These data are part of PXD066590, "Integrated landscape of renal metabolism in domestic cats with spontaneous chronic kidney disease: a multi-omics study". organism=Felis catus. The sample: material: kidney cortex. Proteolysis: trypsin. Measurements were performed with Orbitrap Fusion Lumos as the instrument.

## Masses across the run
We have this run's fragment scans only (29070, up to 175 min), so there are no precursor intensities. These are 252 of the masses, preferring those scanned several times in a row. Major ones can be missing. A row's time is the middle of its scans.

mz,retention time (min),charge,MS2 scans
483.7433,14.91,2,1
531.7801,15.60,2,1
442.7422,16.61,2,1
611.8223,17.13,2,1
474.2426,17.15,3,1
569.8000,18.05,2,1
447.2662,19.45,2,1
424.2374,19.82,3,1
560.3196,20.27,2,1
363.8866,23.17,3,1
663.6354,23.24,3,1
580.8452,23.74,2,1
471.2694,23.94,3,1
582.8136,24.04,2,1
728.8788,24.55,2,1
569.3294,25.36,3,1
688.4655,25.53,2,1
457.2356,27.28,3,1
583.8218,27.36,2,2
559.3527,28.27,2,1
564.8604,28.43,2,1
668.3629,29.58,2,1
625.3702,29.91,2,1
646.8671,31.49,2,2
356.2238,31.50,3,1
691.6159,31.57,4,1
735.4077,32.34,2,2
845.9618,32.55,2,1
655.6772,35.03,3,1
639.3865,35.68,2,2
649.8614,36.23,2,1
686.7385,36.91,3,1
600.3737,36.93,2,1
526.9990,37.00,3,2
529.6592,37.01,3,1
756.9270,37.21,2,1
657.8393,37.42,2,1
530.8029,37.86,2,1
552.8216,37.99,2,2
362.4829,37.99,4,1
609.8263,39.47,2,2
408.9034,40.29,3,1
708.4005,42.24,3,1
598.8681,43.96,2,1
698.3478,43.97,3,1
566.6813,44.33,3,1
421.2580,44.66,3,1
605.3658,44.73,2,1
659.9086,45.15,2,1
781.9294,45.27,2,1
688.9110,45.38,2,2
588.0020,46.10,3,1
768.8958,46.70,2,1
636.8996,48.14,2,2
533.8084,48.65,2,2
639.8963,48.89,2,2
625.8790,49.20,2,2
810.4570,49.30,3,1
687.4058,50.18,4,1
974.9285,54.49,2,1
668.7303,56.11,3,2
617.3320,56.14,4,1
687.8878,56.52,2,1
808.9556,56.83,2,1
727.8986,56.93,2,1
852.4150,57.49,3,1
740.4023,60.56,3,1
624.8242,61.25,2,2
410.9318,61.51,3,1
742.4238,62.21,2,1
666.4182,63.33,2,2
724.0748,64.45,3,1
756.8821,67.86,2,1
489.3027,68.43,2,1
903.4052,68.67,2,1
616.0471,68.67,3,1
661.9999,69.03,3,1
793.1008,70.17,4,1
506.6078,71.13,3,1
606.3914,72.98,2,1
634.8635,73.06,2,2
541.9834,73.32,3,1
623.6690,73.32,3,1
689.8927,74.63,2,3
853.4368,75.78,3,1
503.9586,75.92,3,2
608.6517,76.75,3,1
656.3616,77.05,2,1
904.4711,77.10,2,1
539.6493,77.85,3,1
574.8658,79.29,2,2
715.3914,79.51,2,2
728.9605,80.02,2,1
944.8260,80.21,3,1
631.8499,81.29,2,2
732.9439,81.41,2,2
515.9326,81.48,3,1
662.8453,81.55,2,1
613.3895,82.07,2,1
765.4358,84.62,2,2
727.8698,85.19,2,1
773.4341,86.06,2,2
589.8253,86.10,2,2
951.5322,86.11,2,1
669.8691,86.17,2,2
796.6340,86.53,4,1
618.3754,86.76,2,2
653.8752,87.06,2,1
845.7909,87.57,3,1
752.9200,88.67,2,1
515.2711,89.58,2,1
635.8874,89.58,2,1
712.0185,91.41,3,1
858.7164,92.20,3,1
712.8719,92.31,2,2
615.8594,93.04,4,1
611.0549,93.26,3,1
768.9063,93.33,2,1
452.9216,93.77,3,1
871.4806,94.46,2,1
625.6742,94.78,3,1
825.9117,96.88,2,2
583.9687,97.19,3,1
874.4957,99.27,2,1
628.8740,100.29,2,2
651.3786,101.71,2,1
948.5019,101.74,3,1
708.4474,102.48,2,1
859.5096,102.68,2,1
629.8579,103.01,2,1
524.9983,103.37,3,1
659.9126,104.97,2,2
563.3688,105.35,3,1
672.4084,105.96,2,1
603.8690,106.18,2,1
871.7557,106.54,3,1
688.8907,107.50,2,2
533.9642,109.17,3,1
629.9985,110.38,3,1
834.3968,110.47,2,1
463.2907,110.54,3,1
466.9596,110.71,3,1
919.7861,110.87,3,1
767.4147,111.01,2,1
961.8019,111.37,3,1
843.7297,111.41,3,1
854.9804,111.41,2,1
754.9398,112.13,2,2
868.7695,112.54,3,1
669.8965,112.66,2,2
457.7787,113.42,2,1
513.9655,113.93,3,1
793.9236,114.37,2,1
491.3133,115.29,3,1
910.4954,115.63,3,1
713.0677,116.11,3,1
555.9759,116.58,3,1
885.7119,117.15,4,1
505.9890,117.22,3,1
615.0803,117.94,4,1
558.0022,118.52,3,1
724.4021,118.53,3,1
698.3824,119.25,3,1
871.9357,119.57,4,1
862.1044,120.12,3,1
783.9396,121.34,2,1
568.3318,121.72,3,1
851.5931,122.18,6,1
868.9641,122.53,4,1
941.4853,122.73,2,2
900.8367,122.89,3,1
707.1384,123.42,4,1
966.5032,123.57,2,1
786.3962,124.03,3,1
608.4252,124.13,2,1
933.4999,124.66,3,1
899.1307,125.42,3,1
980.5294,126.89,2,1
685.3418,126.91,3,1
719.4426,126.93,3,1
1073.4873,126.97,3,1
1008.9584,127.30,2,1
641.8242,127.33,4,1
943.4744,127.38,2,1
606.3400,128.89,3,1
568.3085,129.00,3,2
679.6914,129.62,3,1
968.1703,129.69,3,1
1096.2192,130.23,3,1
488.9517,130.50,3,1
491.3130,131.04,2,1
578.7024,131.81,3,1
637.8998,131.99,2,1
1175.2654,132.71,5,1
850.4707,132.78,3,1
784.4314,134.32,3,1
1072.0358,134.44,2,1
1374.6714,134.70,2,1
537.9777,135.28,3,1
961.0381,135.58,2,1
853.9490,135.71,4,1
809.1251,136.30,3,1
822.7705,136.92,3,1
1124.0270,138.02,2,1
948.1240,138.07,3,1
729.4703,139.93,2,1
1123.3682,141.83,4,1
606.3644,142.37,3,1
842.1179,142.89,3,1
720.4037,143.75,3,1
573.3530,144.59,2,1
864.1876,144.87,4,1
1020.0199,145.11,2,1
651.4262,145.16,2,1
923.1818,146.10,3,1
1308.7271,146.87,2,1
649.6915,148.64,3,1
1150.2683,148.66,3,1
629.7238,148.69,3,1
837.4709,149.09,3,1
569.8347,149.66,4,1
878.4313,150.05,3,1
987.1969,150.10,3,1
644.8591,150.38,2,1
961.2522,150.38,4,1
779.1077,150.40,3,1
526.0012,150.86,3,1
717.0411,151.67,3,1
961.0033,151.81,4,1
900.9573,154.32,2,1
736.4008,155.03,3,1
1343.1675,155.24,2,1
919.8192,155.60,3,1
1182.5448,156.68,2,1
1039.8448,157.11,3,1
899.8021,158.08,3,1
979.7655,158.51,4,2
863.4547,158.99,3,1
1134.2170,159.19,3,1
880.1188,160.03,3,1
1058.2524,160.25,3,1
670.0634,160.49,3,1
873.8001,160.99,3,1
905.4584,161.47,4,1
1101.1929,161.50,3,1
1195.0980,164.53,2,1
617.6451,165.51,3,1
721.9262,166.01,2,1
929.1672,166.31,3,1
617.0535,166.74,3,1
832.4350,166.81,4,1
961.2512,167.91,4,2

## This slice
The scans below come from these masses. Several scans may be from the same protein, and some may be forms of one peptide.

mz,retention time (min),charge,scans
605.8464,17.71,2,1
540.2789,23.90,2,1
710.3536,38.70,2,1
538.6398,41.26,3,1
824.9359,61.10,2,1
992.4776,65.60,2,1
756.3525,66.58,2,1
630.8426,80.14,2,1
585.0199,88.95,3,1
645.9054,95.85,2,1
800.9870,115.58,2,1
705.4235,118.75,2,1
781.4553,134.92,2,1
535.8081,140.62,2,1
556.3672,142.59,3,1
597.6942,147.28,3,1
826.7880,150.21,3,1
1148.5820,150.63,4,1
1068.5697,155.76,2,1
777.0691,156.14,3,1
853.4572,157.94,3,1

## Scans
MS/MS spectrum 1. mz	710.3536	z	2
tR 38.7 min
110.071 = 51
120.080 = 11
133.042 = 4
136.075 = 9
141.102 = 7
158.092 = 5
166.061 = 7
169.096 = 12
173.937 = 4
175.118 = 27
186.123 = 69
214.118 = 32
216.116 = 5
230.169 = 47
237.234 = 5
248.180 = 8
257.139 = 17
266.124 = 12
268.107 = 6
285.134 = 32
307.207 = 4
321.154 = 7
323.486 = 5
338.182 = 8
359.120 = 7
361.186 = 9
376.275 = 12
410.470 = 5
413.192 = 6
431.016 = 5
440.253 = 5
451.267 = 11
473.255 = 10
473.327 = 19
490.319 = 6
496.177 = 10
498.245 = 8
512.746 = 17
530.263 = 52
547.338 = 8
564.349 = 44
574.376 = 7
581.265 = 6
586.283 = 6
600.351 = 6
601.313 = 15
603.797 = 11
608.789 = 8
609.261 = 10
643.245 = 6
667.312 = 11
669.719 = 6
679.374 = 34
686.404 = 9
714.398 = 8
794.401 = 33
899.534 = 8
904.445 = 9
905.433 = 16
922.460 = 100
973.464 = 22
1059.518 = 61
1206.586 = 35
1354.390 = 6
Putative peptide: NVFHQDDIIYR
Confidence in the match: very high
Protein: Cytochrome P450 family 4 subfamily A member 11 (CYP4A11, A0ABI7ZPL5)
Assigned peaks:
- 922.460: y(7)
- 186.123: a(2)
- 1059.518: y(8)
- 530.263: y(8)^2+
- 110.071: immonium H
- 564.349: y(4)
- 1206.586: y(9)
- 679.374: y(5)
- 794.401: y(6)
- 285.134: int. FH
- 214.118: b(2)
- 175.118: y(1)
- 257.139: int. FH-28
- 905.433: y(7)-17
- 266.124: int. HQ
- 451.267: y(3)
- 120.080: immonium F
- 603.797: y(9)^2+
- 496.177: int. HQDD
- 136.075: immonium Y
- 361.186: b(3)
- 904.445: y(7)-18
- 338.182: y(2)
- 498.245: b(4)
- 321.154: y(2)-17
- 359.120: int. QDD
- 413.192: int. FHQ
- 158.092: y(1)-17

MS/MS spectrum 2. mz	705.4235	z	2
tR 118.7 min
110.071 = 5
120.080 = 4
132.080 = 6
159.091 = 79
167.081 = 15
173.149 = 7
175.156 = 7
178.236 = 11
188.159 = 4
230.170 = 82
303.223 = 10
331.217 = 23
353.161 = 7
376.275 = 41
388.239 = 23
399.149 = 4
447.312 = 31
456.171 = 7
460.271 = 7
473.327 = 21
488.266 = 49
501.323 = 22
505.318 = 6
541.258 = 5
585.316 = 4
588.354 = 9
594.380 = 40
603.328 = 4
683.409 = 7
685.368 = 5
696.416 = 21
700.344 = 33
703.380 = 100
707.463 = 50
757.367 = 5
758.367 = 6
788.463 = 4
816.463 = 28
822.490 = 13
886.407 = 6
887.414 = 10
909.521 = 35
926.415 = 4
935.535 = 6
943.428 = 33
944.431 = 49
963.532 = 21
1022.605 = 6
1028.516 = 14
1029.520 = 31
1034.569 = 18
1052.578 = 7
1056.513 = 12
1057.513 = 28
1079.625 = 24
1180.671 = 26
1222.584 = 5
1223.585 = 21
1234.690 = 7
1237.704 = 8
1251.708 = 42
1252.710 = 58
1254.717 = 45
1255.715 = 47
Putative peptide: (tmt)-TGISDIFAK(tmt)
Confidence in the match: very high
Protein: Nucleolin (NCL, A0ABI7ZIZ4)
Assigned peaks:
- 703.380: b(5)
- 230.170: intact tag
- 707.463: y(4)
- 376.275: y(1)
- 594.380: y(3)
- 909.521: y(6)
- 447.312: y(2)
- 816.463: b(6)
- 1079.625: y(8)
- 388.239: b(2)
- 331.217: b(1)
- 501.323: b(3)
- 473.327: a(3)
- 963.532: b(7)
- 696.416: p-18^2+
- 1034.569: b(8)
- 822.490: y(5)
- 303.223: a(1)
- 588.354: b(4)
- 935.535: a(7)
- 1022.605: y(7)
- 685.368: b(5)-18
- 120.080: immonium F

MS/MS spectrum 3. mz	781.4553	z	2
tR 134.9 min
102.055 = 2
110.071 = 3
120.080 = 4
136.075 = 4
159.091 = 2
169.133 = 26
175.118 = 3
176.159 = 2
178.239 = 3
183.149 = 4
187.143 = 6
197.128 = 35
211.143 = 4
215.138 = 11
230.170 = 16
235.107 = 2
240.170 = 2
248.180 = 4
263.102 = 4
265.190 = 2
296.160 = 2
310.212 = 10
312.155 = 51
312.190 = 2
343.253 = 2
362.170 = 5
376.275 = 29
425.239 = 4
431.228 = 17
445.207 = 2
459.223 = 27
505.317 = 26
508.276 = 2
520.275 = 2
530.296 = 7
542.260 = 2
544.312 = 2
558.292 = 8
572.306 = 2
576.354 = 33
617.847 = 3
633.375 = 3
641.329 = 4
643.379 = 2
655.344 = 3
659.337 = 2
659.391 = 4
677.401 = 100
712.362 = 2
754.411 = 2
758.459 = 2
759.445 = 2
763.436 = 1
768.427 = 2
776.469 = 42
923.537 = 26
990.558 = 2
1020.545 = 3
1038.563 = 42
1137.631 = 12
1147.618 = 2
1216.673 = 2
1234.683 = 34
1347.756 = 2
Putative peptide: ITLPVDFVTAEK(tmt)
Confidence in the match: very high
Protein: Phosphoglycerate kinase (PGK1, A0ABI7VS79)
Assigned peaks:
- 677.401: y(4)
- 312.155: int. PVD
- 1038.563: y(7)
- 776.469: y(5)
- 197.128: b(2)-18
- 1234.683: y(9)
- 576.354: y(3)
- 376.275: y(1)
- 459.223: int. PVDF
- 923.537: y(6)
- 505.317: y(2)
- 230.170: intact tag
- 1137.631: y(8)
- 215.138: b(2)
- 310.212: b(3)-18
- 558.292: int. PVDFV
- 187.143: a(2)
- 362.170: int. VDF
- 263.102: int. DF
- 425.239: int. LPVD
- 211.143: int. LP
- 183.149: int. LP-28
- 120.080: immonium F
- 659.391: y(4)-18
- 617.847: y(9)^2+
- 1020.545: y(7)-18
- 235.107: int. DF-28
- 758.459: y(5)-18
- 1216.673: y(9)-18
- 312.190: int. TLP
- 768.427: b(7)-18
- 1347.756: y(10)
- 759.445: y(5)-17
- 659.337: int. PVDFVT
- 102.055: immonium E

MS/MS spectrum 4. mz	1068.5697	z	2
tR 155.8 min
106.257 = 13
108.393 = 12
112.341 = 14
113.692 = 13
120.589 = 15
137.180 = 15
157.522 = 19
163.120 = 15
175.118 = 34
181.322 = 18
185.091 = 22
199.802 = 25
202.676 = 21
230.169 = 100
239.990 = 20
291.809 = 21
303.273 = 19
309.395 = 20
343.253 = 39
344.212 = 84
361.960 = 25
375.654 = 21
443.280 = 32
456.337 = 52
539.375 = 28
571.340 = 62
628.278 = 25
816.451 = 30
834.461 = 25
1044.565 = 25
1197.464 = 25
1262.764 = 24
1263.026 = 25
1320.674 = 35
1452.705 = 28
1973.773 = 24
Putative peptide: (tmt)-NVQIC(cam)SIFEIATELNR
Confidence in the match: high
Protein: Dihydrolipoamide acetyltransferase component of pyruvate dehydrogenase complex (DBT, A0ABI7YYP4)
Assigned peaks:
- 230.169: intact tag
- 344.212: b(1)
- 571.340: b(3)
- 1320.674: b(9)
- 175.118: y(1)
- 443.280: b(2)
- 816.451: y(7)
- 1452.705: y(12)
- 1044.565: b(7)

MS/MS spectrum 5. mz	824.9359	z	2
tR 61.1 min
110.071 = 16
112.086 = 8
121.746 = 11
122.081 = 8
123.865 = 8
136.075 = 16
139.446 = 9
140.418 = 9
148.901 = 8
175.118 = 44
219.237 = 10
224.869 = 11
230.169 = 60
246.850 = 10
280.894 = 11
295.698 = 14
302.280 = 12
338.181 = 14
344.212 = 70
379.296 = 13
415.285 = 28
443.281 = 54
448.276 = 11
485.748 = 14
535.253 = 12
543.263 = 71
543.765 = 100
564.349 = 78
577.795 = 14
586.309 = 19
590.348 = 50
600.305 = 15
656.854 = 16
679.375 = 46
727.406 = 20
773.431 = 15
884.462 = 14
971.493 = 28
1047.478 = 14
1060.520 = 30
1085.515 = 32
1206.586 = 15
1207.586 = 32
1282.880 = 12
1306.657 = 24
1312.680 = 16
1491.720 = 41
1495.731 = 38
Compared with scan 1, the neutral mass is about 229.16 Da heavier. The peaks in common include that scan's y(1), y(2), y(4), y(5) and y(9). Shifted by that mass: scan 1's b(2) to 443.281, b(3) to 590.348, b(4) to 727.406.
Putative peptide: (tmt)-NVFHQDDIIYR
Confidence in the match: very high
Protein: Cytochrome P450 family 4 subfamily A member 11 (CYP4A11, A0ABI7ZPL5)
Assigned peaks:
- 564.349: y(4)
- 543.263: b(7)^2+
- 344.212: b(1)
- 230.169: intact tag
- 443.281: b(2)
- 590.348: b(3)
- 679.375: y(5)
- 175.118: y(1)
- 1085.515: b(7)
- 415.285: a(2)
- 727.406: b(4)
- 136.075: immonium Y
- 110.071: immonium H
- 1206.586: y(9)
- 485.748: b(6)^2+
- 338.181: y(2)
- 112.086: immonium R-17

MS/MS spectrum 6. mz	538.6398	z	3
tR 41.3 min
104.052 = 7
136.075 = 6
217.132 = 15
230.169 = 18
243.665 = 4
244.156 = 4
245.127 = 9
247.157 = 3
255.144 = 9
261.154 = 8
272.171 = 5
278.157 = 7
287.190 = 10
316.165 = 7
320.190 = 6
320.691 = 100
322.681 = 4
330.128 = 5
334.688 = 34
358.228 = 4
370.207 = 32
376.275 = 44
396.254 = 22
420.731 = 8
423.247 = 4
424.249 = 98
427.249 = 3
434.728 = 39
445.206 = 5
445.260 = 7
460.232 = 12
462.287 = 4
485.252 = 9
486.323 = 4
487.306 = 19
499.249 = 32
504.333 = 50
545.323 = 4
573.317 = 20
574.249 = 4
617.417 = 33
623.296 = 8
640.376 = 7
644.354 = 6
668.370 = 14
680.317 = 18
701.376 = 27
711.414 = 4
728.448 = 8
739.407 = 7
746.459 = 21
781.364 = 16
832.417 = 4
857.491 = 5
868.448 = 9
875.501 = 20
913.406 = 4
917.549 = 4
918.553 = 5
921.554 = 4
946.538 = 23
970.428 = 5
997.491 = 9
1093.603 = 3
Putative peptide: (tmt)-GHPFAEELQK(tmt)
Confidence in the match: very high
Protein: Cobalamin adenosyltransferase-like domain-containing protein (MMAB, A0ABI8AGD9)
Assigned peaks:
- 424.249: b(2)
- 504.333: y(2)
- 376.275: y(1)
- 434.728: b(6)^2+
- 334.688: b(4)^2+
- 617.417: y(3)
- 370.207: b(5)^2+
- 499.249: b(7)^2+
- 946.538: y(6)
- 396.254: a(2)
- 746.459: y(4)
- 875.501: y(5)
- 487.306: y(2)-17
- 230.169: intact tag
- 217.132: int. PF-28
- 668.370: b(4)
- 287.190: b(1)
- 245.127: int. PF
- 997.491: b(7)
- 868.448: b(6)
- 261.154: b(3)^2+
- 728.448: y(4)-18
- 739.407: b(5)
- 316.165: int. PFA
- 640.376: a(4)
- 445.206: int. PFAE
- 330.128: int. AEE
- 857.491: y(5)-18
- 486.323: y(2)-18
- 244.156: y(2)-17^2+
- 574.249: int. PFAEE
- 711.414: a(5)
- 1093.603: y(7)

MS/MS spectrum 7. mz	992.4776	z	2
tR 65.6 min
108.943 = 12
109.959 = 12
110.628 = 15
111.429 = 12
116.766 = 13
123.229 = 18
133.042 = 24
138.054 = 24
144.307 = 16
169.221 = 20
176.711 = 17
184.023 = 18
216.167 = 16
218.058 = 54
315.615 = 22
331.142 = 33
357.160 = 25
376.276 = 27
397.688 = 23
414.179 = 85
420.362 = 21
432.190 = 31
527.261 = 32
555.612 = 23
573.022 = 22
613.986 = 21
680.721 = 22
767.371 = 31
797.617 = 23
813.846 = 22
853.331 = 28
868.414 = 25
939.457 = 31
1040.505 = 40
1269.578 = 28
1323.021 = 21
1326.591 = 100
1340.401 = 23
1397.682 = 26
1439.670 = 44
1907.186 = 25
Putative peptide: GC(cam)ITIIGGGDTATC(cam)C(cam)AK(tmt)
Confidence in the match: very high
Protein: Phosphoglycerate kinase (PGK1, A0ABI7VS79)
Assigned peaks:
- 1326.591: y(11)
- 414.179: b(4)-18
- 218.058: b(2)
- 1439.670: y(12)
- 1040.505: y(7)
- 331.142: b(3)
- 527.261: b(5)-18
- 939.457: y(6)
- 767.371: y(4)
- 432.190: b(4)
- 1269.578: y(10)
- 376.276: y(1)
- 868.414: y(5)
- 133.042: immonium C(cam)

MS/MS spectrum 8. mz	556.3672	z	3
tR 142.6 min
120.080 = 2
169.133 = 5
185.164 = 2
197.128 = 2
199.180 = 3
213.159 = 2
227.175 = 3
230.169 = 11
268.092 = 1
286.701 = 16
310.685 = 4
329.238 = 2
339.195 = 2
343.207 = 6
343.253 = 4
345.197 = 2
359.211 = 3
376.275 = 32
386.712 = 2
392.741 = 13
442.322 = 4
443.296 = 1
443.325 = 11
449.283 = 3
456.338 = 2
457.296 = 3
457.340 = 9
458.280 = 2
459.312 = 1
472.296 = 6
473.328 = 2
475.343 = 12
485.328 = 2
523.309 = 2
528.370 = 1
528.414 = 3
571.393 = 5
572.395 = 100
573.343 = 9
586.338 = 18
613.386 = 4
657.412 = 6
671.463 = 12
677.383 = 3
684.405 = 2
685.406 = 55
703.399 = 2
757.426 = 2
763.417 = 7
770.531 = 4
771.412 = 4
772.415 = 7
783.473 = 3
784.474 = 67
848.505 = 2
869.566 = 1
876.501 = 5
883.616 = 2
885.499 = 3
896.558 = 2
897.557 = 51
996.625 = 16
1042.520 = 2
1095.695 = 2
Putative peptide: (tmt)-IENVVLVVPVK(tmt)
Confidence in the match: very high
Protein: X-prolyl aminopeptidase 1 (XPNPEP1, A0ABI7W044)
Assigned peaks:
- 572.395: y(3)
- 784.474: b(5)
- 685.406: b(4)
- 897.557: b(6)
- 376.275: y(1)
- 586.338: b(3)
- 286.701: y(3)^2+
- 996.625: b(7)
- 475.343: y(2)
- 671.463: y(4)
- 230.169: intact tag
- 472.296: b(2)
- 657.412: a(4)
- 169.133: int. VP-28
- 343.253: b(1)
- 770.531: y(5)
- 213.159: int. VL
- 185.164: int. VL-28
- 1095.695: b(8)
- 883.616: y(6)
- 197.128: int. VP
- 869.566: a(6)

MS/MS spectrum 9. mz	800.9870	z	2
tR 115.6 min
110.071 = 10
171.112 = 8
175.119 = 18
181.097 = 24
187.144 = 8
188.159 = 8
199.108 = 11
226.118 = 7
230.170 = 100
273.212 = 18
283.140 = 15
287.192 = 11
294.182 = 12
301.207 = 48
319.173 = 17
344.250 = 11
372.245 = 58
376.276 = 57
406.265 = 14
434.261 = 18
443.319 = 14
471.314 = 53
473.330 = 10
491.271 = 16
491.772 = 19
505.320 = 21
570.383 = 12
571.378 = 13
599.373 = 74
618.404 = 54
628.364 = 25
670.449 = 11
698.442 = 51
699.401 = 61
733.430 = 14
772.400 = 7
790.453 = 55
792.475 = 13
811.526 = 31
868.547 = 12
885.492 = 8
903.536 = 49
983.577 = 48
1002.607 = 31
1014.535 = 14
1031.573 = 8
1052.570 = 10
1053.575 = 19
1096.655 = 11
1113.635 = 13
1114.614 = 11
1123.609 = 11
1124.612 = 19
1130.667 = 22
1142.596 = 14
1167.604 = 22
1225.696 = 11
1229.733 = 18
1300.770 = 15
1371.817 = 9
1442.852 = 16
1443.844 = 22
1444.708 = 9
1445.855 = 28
Putative peptide: (tmt)-AAVQVLGDIEK(tmt)
Confidence in the match: very high
Protein: Methylmalonyl-CoA mutase, mitochondrial (MMUT, A0ABI7YG47)
Assigned peaks:
- 230.170: intact tag
- 599.373: b(4)
- 372.245: b(2)
- 376.276: y(1)
- 790.453: y(5)
- 618.404: y(3)
- 471.314: b(3)
- 698.442: b(5)
- 903.536: y(6)
- 983.577: b(8)
- 301.207: b(1)
- 1002.607: y(7)
- 811.526: b(6)
- 1130.667: y(8)
- 505.320: y(2)
- 1229.733: y(9)
- 273.212: a(1)
- 1300.770: y(10)
- 443.319: a(3)
- 733.430: y(4)
- 792.475: p-17^2+
- 1113.635: y(8)-17
- 571.378: a(4)
- 868.547: b(7)
- 344.250: a(2)
- 670.449: a(5)
- 1225.696: b(10)
- 1096.655: b(9)
- 171.112: int. AV

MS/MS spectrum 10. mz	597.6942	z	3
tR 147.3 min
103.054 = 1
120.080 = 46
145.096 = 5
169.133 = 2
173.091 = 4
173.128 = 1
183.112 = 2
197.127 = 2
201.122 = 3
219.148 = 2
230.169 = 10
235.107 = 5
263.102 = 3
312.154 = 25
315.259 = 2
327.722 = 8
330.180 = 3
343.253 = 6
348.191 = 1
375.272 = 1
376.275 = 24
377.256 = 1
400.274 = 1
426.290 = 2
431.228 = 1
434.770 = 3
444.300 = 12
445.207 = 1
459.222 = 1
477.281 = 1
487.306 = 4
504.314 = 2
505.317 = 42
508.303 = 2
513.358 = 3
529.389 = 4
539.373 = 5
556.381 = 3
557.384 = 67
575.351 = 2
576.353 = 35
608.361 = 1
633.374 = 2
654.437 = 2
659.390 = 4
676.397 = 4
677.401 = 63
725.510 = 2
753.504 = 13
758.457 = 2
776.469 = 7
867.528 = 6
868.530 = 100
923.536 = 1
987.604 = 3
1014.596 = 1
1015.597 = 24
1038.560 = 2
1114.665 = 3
Compared with scan 3, the neutral mass is about 229.16 Da heavier. Recurring here: scan 3's y(1), y(2), y(3), y(4), y(5), y(6) and y(7). Moved by the same mass: scan 3's b(2) to 444.300.
Putative peptide: (tmt)-ITLPVDFVTAEK(tmt)
Confidence in the match: very high
Protein: Phosphoglycerate kinase (PGK1, A0ABI7VS79)
Assigned peaks:
- 868.530: b(6)
- 557.384: b(3)
- 677.401: y(4)
- 120.080: immonium F
- 505.317: y(2)
- 576.353: y(3)
- 312.154: int. PVD
- 1015.597: b(7)
- 376.275: y(1)
- 753.504: b(5)
- 444.300: b(2)
- 230.169: intact tag
- 776.469: y(5)
- 343.253: b(1)
- 235.107: int. DF-28
- 539.373: b(3)-18
- 145.096: int. TA-28
- 487.306: y(2)-18
- 529.389: a(3)
- 173.091: int. TA
- 659.390: y(4)-18
- 330.180: int. FVT-18
- 987.604: a(7)
- 263.102: int. DF
- 201.122: int. VT
- 1114.665: b(8)
- 315.259: a(1)
- 183.112: int. VT-18
- 725.510: a(5)
- 654.437: b(4)
- 426.290: b(2)-18
- 169.133: int. PV-28
- 758.457: y(5)-18
- 1038.560: y(7)
- 197.127: int. PV
- 923.536: y(6)
- 459.222: int. PVDF
- 173.128: int. VT-28
- 348.191: int. FVT

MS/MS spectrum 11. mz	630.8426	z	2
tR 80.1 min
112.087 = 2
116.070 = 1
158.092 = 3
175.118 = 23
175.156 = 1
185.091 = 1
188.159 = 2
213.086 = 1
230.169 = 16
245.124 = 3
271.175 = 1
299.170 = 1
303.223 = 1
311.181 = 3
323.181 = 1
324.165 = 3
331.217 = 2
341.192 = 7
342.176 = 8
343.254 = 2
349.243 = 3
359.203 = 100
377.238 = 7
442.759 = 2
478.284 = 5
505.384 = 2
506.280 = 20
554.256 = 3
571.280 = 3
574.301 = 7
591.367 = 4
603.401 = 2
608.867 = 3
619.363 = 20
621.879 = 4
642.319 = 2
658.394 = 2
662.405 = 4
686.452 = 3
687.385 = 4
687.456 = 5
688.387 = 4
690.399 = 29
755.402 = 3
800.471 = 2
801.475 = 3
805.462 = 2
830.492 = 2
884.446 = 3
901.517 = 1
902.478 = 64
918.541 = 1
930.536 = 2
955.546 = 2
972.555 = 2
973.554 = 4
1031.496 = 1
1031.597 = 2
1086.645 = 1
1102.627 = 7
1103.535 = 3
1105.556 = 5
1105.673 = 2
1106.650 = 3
Putative peptide: (tmt)-FELAPDPSR
Confidence in the match: very high
Protein: Cytochrome P450 family 4 subfamily A member 11 (CYP4A11, A0ABI7ZPL5)
Assigned peaks:
- 359.203: y(3)
- 902.478: b(6)
- 690.399: b(4)
- 175.118: y(1)
- 506.280: b(2)
- 619.363: b(3)
- 230.169: intact tag
- 342.176: y(3)-17
- 377.238: b(1)
- 341.192: y(3)-18
- 478.284: a(2)
- 591.367: a(3)
- 662.405: a(4)
- 349.243: a(1)
- 755.402: y(7)
- 571.280: y(5)
- 884.446: y(8)
- 158.092: y(1)-17
- 554.256: y(5)-17
- 245.124: y(2)-17
- 642.319: y(6)
- 112.087: immonium R-17
- 185.091: int. PS
- 213.086: int. PD
Another precursor seems to contribute: (tmt)-TQDIITAIR [z=2] - b(3) 574.301, y(6) 686.452, b(4) 687.385, b(5) 800.471, y(7) 801.475, b(6) 901.517, b(7) 972.555

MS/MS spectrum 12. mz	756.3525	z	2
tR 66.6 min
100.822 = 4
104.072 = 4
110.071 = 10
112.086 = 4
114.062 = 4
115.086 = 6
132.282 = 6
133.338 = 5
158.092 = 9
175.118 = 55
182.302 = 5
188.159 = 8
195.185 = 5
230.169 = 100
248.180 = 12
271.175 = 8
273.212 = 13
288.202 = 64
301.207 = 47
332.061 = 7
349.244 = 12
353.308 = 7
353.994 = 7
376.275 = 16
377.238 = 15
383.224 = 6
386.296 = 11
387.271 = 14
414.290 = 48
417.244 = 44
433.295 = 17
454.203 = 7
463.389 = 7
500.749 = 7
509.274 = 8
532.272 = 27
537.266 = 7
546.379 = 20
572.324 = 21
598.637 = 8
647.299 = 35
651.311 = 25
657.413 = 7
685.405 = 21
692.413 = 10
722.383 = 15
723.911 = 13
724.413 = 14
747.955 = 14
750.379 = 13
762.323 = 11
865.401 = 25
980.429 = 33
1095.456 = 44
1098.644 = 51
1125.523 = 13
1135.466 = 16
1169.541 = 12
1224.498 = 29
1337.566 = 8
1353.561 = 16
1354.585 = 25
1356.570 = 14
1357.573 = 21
Putative peptide: (tmt)-FC(cam)NVDDDELR
Confidence in the match: very high
Protein: TATA-binding protein interacting (TIP20) domain-containing protein (CAND1, A0ABI7XIP5)
Assigned peaks:
- 230.169: intact tag
- 288.202: y(2)
- 175.118: y(1)
- 1095.456: b(7)
- 417.244: y(3)
- 647.299: y(5)
- 980.429: b(6)
- 1224.498: b(8)
- 532.272: y(4)
- 865.401: b(5)
- 651.311: b(3)
- 1135.466: y(9)
- 377.238: b(1)
- 722.383: a(4)
- 750.379: b(4)
- 349.244: a(1)
- 762.323: y(6)
- 158.092: y(1)-17
- 509.274: a(2)
- 271.175: y(2)-17
- 537.266: b(2)
- 112.086: immonium R-17

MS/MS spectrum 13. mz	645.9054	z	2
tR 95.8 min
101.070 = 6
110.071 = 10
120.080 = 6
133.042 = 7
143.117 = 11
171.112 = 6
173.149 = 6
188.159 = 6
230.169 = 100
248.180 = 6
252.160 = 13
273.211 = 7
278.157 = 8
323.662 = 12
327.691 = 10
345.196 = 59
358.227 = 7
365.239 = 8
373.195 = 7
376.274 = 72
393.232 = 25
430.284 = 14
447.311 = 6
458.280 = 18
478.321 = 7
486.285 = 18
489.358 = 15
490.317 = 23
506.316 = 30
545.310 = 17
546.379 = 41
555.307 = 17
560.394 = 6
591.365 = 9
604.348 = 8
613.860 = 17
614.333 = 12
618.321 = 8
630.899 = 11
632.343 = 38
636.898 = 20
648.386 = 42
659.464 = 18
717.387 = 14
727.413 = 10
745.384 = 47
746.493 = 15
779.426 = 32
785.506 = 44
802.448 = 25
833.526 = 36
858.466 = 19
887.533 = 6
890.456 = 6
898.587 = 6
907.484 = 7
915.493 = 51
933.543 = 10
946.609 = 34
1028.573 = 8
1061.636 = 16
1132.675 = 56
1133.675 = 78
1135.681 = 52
Putative peptide: (tmt)-DISSIGLK(tmt)
Confidence in the match: very high
Protein: TATA-binding protein interacting (TIP20) domain-containing protein (CAND1, A0ABI7XIP5)
Assigned peaks:
- 230.169: intact tag
- 376.274: y(1)
- 345.196: b(1)
- 546.379: y(3)
- 632.343: b(4)
- 833.526: y(6)
- 946.609: y(7)
- 802.448: b(6)
- 636.898: p-18^2+
- 659.464: y(4)
- 458.280: b(2)
- 545.310: b(3)
- 489.358: y(2)
- 746.493: y(5)
- 430.284: a(2)
- 614.333: b(4)-18
- 727.413: b(5)-18
- 365.239: y(5)-17^2+
- 604.348: a(4)
Another precursor seems to contribute: (tmt)-AGQC(cam)VIGLQMGTNK(tmt) [z=3] - b(2) 358.227, b(3) 486.285, y(2) 490.317, y(3) 591.365, y(4) 648.386, b(5) 745.384, y(5) 779.426, b(6) 858.466, y(6) 907.484, b(7) 915.493, b(8) 1028.573

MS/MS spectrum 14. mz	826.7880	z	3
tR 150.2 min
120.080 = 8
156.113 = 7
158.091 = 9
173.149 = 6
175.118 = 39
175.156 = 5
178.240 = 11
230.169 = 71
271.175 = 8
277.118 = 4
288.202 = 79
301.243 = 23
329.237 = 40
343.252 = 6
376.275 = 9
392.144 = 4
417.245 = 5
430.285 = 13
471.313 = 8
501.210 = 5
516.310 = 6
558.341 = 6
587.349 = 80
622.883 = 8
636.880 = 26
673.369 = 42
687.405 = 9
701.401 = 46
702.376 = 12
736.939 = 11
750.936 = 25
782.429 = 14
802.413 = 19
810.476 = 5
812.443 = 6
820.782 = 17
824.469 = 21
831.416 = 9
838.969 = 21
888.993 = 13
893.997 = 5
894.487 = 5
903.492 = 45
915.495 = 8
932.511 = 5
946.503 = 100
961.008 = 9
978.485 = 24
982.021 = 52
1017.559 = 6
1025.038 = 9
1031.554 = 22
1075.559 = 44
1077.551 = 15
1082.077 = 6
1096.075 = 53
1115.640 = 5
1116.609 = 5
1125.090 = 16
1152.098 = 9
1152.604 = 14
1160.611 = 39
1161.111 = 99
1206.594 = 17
Putative peptide: (tmt)-VTQDELK(tmt)EVFEDAVEIR
Confidence in the match: very high
Protein: Nucleolin (NCL, A0ABI7ZIZ4)
Assigned peaks:
- 946.503: b(12)^2+
- 587.349: y(5)
- 288.202: y(2)
- 230.169: intact tag
- 1096.075: b(15)^2+
- 982.021: b(13)^2+
- 701.401: b(8)^2+
- 903.492: y(13)^2+
- 1075.559: y(16)^2+
- 673.369: b(4)
- 329.237: b(1)
- 175.118: y(1)
- 636.880: b(7)^2+
- 750.936: b(9)^2+
- 978.485: y(8)
- 301.243: a(1)
- 1031.554: b(14)^2+
- 838.969: y(12)^2+
- 824.469: b(10)^2+
- 802.413: b(5)
- 1206.594: y(10)
- 820.782: p-18^3+
- 1077.551: y(9)
- 782.429: y(11)^2+
- 888.993: b(11)^2+
- 430.285: b(2)
- 702.376: y(6)
- 831.416: y(7)
- 961.008: y(14)^2+
- 1025.038: y(15)^2+
- 158.091: y(1)-17
- 271.175: y(2)-17
- 915.495: b(6)
- 120.080: immonium F
- 558.341: b(3)
- 516.310: y(4)
- 417.245: y(3)
- 894.487: y(13)-18^2+
- 392.144: int. FED
- 277.118: int. FE

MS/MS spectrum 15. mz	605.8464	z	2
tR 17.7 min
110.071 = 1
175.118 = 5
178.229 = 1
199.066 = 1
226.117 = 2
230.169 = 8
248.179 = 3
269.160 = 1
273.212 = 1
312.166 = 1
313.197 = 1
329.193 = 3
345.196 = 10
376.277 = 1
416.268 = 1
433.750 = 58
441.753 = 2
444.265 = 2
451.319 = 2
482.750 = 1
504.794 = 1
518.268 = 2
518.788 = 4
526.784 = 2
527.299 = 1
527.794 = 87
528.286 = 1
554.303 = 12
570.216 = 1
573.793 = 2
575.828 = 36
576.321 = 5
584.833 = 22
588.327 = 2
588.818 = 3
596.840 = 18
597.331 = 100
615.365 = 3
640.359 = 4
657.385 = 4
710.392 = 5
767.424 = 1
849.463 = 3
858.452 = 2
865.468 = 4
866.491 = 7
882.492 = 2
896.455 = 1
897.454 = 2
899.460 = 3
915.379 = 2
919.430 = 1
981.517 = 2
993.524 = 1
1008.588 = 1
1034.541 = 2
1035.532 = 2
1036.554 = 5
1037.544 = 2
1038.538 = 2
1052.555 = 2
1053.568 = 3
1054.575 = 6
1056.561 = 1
Putative peptide: (tmt)-DVGRPQPGR
Confidence in the match: very high
Protein: Transgelin (TAGLN2, A0ABI7XMM5)
Assigned peaks:
- 597.331: p-17^2+
- 433.750: y(8)^2+
- 596.840: p-18^2+
- 554.303: y(5)
- 345.196: b(1)
- 230.169: intact tag
- 866.491: y(8)
- 175.118: y(1)
- 640.359: b(4)-17
- 657.385: b(4)
- 865.468: b(6)-17
- 518.788: b(8)^2+
- 329.193: y(3)
- 849.463: y(8)-17
- 444.265: b(2)
- 441.753: b(6)^2+
- 882.492: b(6)
- 226.117: int. PQ
- 767.424: y(7)
- 313.197: int. VGR
- 416.268: a(2)
- 312.166: y(3)-17

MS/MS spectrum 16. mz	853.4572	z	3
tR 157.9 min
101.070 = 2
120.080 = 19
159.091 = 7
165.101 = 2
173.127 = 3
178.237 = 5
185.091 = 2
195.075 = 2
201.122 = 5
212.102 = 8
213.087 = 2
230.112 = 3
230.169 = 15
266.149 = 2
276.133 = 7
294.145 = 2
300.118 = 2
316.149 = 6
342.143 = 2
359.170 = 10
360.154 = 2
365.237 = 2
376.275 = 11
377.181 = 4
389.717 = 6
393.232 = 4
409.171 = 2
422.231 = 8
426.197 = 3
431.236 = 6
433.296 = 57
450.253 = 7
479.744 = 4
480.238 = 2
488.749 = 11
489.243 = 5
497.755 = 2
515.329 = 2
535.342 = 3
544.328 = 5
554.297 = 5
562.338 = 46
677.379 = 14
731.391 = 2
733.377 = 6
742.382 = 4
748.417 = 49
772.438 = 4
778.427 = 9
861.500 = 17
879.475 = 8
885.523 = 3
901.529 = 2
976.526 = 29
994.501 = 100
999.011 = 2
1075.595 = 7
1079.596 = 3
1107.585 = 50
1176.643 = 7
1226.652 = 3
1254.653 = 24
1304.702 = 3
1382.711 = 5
Putative peptide: (tmt)-YGINTTDIFQTVDLWEGK(tmt)
Confidence in the match: very high
Protein: Transgelin (TAGLN2, A0ABI7XMM5)
Assigned peaks:
- 994.501: b(7)
- 433.296: y(2)
- 1107.585: b(8)
- 748.417: y(4)
- 562.338: y(3)
- 976.526: y(6)
- 1254.653: b(9)
- 120.080: immonium F
- 861.500: y(5)
- 230.169: intact tag
- 677.379: b(4)
- 376.275: y(1)
- 359.170: int. FQT-18
- 778.427: b(5)
- 879.475: b(6)
- 212.102: int. QT-18
- 1075.595: y(7)
- 159.091: immonium W
- 276.133: int. FQ
- 450.253: b(2)
- 1176.643: y(8)
- 316.149: int. TVD
- 544.328: y(3)-18
- 201.122: int. TV
- 1382.711: b(10)
- 377.181: int. FQT
- 393.232: b(1)
- 535.342: a(3)
- 230.112: int. QT
- 1226.652: a(9)
- 173.127: int. TV-28
- 1079.596: a(8)
- 1304.702: y(9)
- 101.070: immonium Q
- 365.237: a(1)
- 731.391: y(4)-17

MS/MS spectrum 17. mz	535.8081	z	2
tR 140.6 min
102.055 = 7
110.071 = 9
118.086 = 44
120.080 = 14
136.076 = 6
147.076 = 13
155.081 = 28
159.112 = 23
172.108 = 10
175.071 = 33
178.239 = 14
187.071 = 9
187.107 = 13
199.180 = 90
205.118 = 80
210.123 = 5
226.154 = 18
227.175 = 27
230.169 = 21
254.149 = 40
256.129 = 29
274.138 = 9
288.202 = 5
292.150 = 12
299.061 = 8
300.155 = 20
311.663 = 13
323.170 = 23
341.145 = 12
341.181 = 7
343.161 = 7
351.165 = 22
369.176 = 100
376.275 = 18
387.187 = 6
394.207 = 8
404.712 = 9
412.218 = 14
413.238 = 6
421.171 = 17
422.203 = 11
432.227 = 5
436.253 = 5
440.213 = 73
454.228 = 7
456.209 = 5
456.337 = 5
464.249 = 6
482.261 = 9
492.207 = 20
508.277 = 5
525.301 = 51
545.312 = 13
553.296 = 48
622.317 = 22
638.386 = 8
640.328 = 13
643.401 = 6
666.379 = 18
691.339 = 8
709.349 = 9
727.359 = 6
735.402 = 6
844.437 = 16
Putative peptide: ILPGVDALSSV
Confidence in the match: very high
Protein: Phosphoglycerate kinase (PGK1, A0ABI7VS79)
Assigned peaks:
- 369.176: int. PGVD
- 199.180: a(2)
- 205.118: y(2)
- 440.213: int. PGVDA
- 553.296: int. PGVDAL
- 118.086: y(1)
- 254.149: int. PGV
- 227.175: b(2)
- 300.155: int. DAL
- 666.379: b(7)
- 844.437: y(9)
- 187.107: y(2)-18
- 292.150: y(3)
- 274.138: y(3)-18
- 638.386: a(7)
- 343.161: int. GVDA
- 387.187: int. DALS

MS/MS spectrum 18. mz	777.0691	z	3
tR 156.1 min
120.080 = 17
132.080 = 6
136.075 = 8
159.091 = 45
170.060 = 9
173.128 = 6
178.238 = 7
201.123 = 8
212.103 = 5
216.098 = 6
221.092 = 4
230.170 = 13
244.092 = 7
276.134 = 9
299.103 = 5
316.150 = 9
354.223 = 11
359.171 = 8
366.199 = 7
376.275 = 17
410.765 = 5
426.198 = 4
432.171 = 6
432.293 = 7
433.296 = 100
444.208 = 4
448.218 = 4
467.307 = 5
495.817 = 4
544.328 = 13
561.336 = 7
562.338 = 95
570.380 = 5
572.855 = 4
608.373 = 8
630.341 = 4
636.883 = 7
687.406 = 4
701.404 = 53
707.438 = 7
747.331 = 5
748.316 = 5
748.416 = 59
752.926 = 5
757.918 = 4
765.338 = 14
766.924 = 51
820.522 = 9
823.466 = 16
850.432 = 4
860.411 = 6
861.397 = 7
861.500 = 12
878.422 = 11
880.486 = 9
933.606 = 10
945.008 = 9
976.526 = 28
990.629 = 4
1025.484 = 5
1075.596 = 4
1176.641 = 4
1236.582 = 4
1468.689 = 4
Against scan 16, this peptide measures about 229.16 Da lighter. The peaks in common include that scan's y(1), y(2), y(3), y(4), y(5), y(6), y(7) and y(8). Moved by the same mass: scan 16's b(2) to 221.092, b(4) to 448.218, b(7) to 765.338, b(8) to 878.422, b(9) to 1025.484.
Putative peptide: YGINTTDIFQTVDLWEGK(tmt)
Confidence in the match: very high
Protein: Transgelin (TAGLN2, A0ABI7XMM5)
Assigned peaks:
- 433.296: y(2)
- 562.338: y(3)
- 748.416: y(4)
- 159.091: immonium W
- 976.526: y(6)
- 376.275: y(1)
- 120.080: immonium F
- 765.338: b(7)
- 230.170: intact tag
- 544.328: y(3)-18
- 861.500: y(5)
- 878.422: b(8)
- 316.150: int. TVD
- 276.134: int. FQ
- 201.123: int. TV
- 136.075: immonium Y
- 861.397: b(8)-17
- 366.199: y(4)-17^2+
- 860.411: b(8)-18
- 173.128: int. TV-28
- 216.098: int. NT
- 432.171: int. NTTD
- 747.331: b(7)-18
- 748.316: b(7)-17
- 1025.484: b(9)
- 221.092: b(2)
- 444.208: int. QTVD
- 1236.582: b(11)-18
- 448.218: b(4)
- 1176.641: y(8)
- 1468.689: b(13)
- 850.432: a(8)
- 1075.596: y(7)

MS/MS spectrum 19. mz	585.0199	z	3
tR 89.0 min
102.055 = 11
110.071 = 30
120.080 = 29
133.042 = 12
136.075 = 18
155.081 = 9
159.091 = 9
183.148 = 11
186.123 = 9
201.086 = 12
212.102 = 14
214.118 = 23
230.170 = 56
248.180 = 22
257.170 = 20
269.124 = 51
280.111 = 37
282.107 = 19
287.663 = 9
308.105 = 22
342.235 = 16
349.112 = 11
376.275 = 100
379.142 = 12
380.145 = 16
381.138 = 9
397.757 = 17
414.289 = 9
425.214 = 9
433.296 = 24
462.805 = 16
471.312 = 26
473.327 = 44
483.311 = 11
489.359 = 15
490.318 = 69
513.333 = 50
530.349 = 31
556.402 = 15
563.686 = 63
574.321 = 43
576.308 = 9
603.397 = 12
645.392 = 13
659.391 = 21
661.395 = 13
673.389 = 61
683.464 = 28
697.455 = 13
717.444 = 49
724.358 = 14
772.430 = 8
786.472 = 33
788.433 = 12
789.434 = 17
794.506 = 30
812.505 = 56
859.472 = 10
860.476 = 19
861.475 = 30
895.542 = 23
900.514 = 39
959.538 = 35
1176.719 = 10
Putative peptide: (tmt)-LQIVEM(ox)PLAHK(tmt)
Confidence in the match: very high
Protein: Serpin H1 (SERPINH1, A0ABI7YBK5)
Assigned peaks:
- 376.275: y(1)
- 563.686: p-64^3+
- 812.505: b(5)
- 230.170: intact tag
- 513.333: y(2)
- 959.538: b(6)
- 110.071: immonium H
- 794.506: y(5)
- 683.464: b(4)
- 471.312: b(2)
- 895.542: b(6)-64
- 257.170: y(2)^2+
- 397.757: y(5)^2+
- 556.402: a(3)
- 697.455: y(4)
- 102.055: immonium E
- 1176.719: b(9)-64

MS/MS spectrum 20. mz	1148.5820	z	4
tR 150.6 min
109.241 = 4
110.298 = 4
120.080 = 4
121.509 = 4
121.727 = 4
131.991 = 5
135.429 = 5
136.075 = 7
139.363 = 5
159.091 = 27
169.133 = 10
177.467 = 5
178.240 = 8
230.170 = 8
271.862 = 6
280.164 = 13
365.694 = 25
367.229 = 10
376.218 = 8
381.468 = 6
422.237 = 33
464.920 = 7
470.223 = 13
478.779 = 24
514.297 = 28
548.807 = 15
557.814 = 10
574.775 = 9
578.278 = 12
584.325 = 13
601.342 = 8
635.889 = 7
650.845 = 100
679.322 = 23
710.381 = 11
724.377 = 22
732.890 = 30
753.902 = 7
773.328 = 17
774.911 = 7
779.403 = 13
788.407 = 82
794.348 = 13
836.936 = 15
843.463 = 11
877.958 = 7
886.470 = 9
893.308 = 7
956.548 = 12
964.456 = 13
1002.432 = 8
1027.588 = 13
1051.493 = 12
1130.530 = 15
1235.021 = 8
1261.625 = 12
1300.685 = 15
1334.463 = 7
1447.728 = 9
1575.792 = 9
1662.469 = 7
Putative peptide: no peptide assigned

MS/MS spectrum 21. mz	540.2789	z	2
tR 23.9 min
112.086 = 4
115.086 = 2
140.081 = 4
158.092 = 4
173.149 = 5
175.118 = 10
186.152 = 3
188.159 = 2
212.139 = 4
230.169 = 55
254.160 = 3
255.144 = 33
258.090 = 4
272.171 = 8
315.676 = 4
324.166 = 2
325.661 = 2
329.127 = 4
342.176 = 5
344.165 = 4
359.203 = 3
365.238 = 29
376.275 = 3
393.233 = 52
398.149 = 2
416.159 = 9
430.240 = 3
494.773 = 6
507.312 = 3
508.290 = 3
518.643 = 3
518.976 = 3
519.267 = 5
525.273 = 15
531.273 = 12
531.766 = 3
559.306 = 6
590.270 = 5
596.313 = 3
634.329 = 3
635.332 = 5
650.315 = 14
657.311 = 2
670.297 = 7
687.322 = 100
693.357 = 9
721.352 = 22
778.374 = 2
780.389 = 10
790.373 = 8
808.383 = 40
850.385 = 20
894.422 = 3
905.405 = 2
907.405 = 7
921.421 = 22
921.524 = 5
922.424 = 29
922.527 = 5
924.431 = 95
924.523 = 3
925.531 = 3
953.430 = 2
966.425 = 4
Putative peptide: (tmt)-YPC(cam)ASPR
Confidence in the match: very high
Protein: Cytochrome P450 family 4 subfamily A member 11 (CYP4A11, A0ABI7ZPL5)
Assigned peaks:
- 687.322: y(6)
- 230.169: intact tag
- 393.233: b(1)
- 808.383: b(5)
- 255.144: y(2)-17
- 365.238: a(1)
- 721.352: b(4)
- 650.315: b(3)
- 531.273: p-18^2+
- 780.389: a(5)
- 175.118: y(1)
- 693.357: a(4)
- 416.159: int. PC(cam)AS
- 272.171: y(2)
- 790.373: b(5)-18
- 670.297: y(6)-17
- 342.176: y(3)-17
- 590.270: y(5)
- 329.127: int. PC(cam)A
- 112.086: immonium R-17
- 344.165: y(6)^2+
- 258.090: int. PC(cam)
- 158.092: y(1)-17
- 430.240: y(4)
- 359.203: y(3)
- 254.160: y(2)-18
- 531.766: p-17^2+

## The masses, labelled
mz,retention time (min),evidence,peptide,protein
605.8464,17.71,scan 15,(tmt)-DVGRPQPGR,TAGLN2
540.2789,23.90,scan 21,(tmt)-YPC(cam)ASPR,CYP4A11
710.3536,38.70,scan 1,NVFHQDDIIYR,CYP4A11
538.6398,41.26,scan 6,(tmt)-GHPFAEELQK(tmt),MMAB
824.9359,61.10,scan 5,(tmt)-NVFHQDDIIYR,CYP4A11
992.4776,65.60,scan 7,GC(cam)ITIIGGGDTATC(cam)C(cam)AK(tmt),PGK1
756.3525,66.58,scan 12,(tmt)-FC(cam)NVDDDELR,CAND1
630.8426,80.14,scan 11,(tmt)-FELAPDPSR,CYP4A11
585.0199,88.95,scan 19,(tmt)-LQIVEM(ox)PLAHK(tmt),SERPINH1
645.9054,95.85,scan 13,(tmt)-DISSIGLK(tmt),CAND1
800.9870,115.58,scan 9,(tmt)-AAVQVLGDIEK(tmt),MMUT
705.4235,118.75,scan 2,(tmt)-TGISDIFAK(tmt),NCL
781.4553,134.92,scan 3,ITLPVDFVTAEK(tmt),PGK1
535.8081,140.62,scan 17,ILPGVDALSSV,PGK1
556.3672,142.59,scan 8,(tmt)-IENVVLVVPVK(tmt),XPNPEP1
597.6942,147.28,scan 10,(tmt)-ITLPVDFVTAEK(tmt),PGK1
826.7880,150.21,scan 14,(tmt)-VTQDELK(tmt)EVFEDAVEIR,NCL
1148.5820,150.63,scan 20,unknown,-
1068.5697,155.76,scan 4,(tmt)-NVQIC(cam)SIFEIATELNR,DBT
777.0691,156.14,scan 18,YGINTTDIFQTVDLWEGK(tmt),TAGLN2
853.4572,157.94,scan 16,(tmt)-YGINTTDIFQTVDLWEGK(tmt),TAGLN2

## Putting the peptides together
- Scans 1, 5, 11 and 21: 3 peptides of Cytochrome P450 family 4 subfamily A member 11 (CYP4A11, A0ABI7ZPL5). These scans cover residues 82-88, 234-244 and 478-486 of its 510 residues.
- Scans 2 and 14: 2 peptides of Nucleolin (NCL, A0ABI7ZIZ4). These scans cover residues 369-377 and 448-464 of its 754 residues.
- Scans 3, 7, 10 and 17: 3 peptides of Phosphoglycerate kinase (PGK1, A0ABI7VS79). These scans cover residues 280-291, 366-382 and 407-417 of its 417 residues.
- Scans 12 and 13: 2 peptides of TATA-binding protein interacting (TIP20) domain-containing protein (CAND1, A0ABI7XIP5). These scans cover residues 104-111 and 263-272 of its 1230 residues.
- Scans 15, 16 and 18: 2 peptides of Transgelin (TAGLN2, A0ABI7XMM5). These scans cover residues 109-117 and 171-188 of its 267 residues.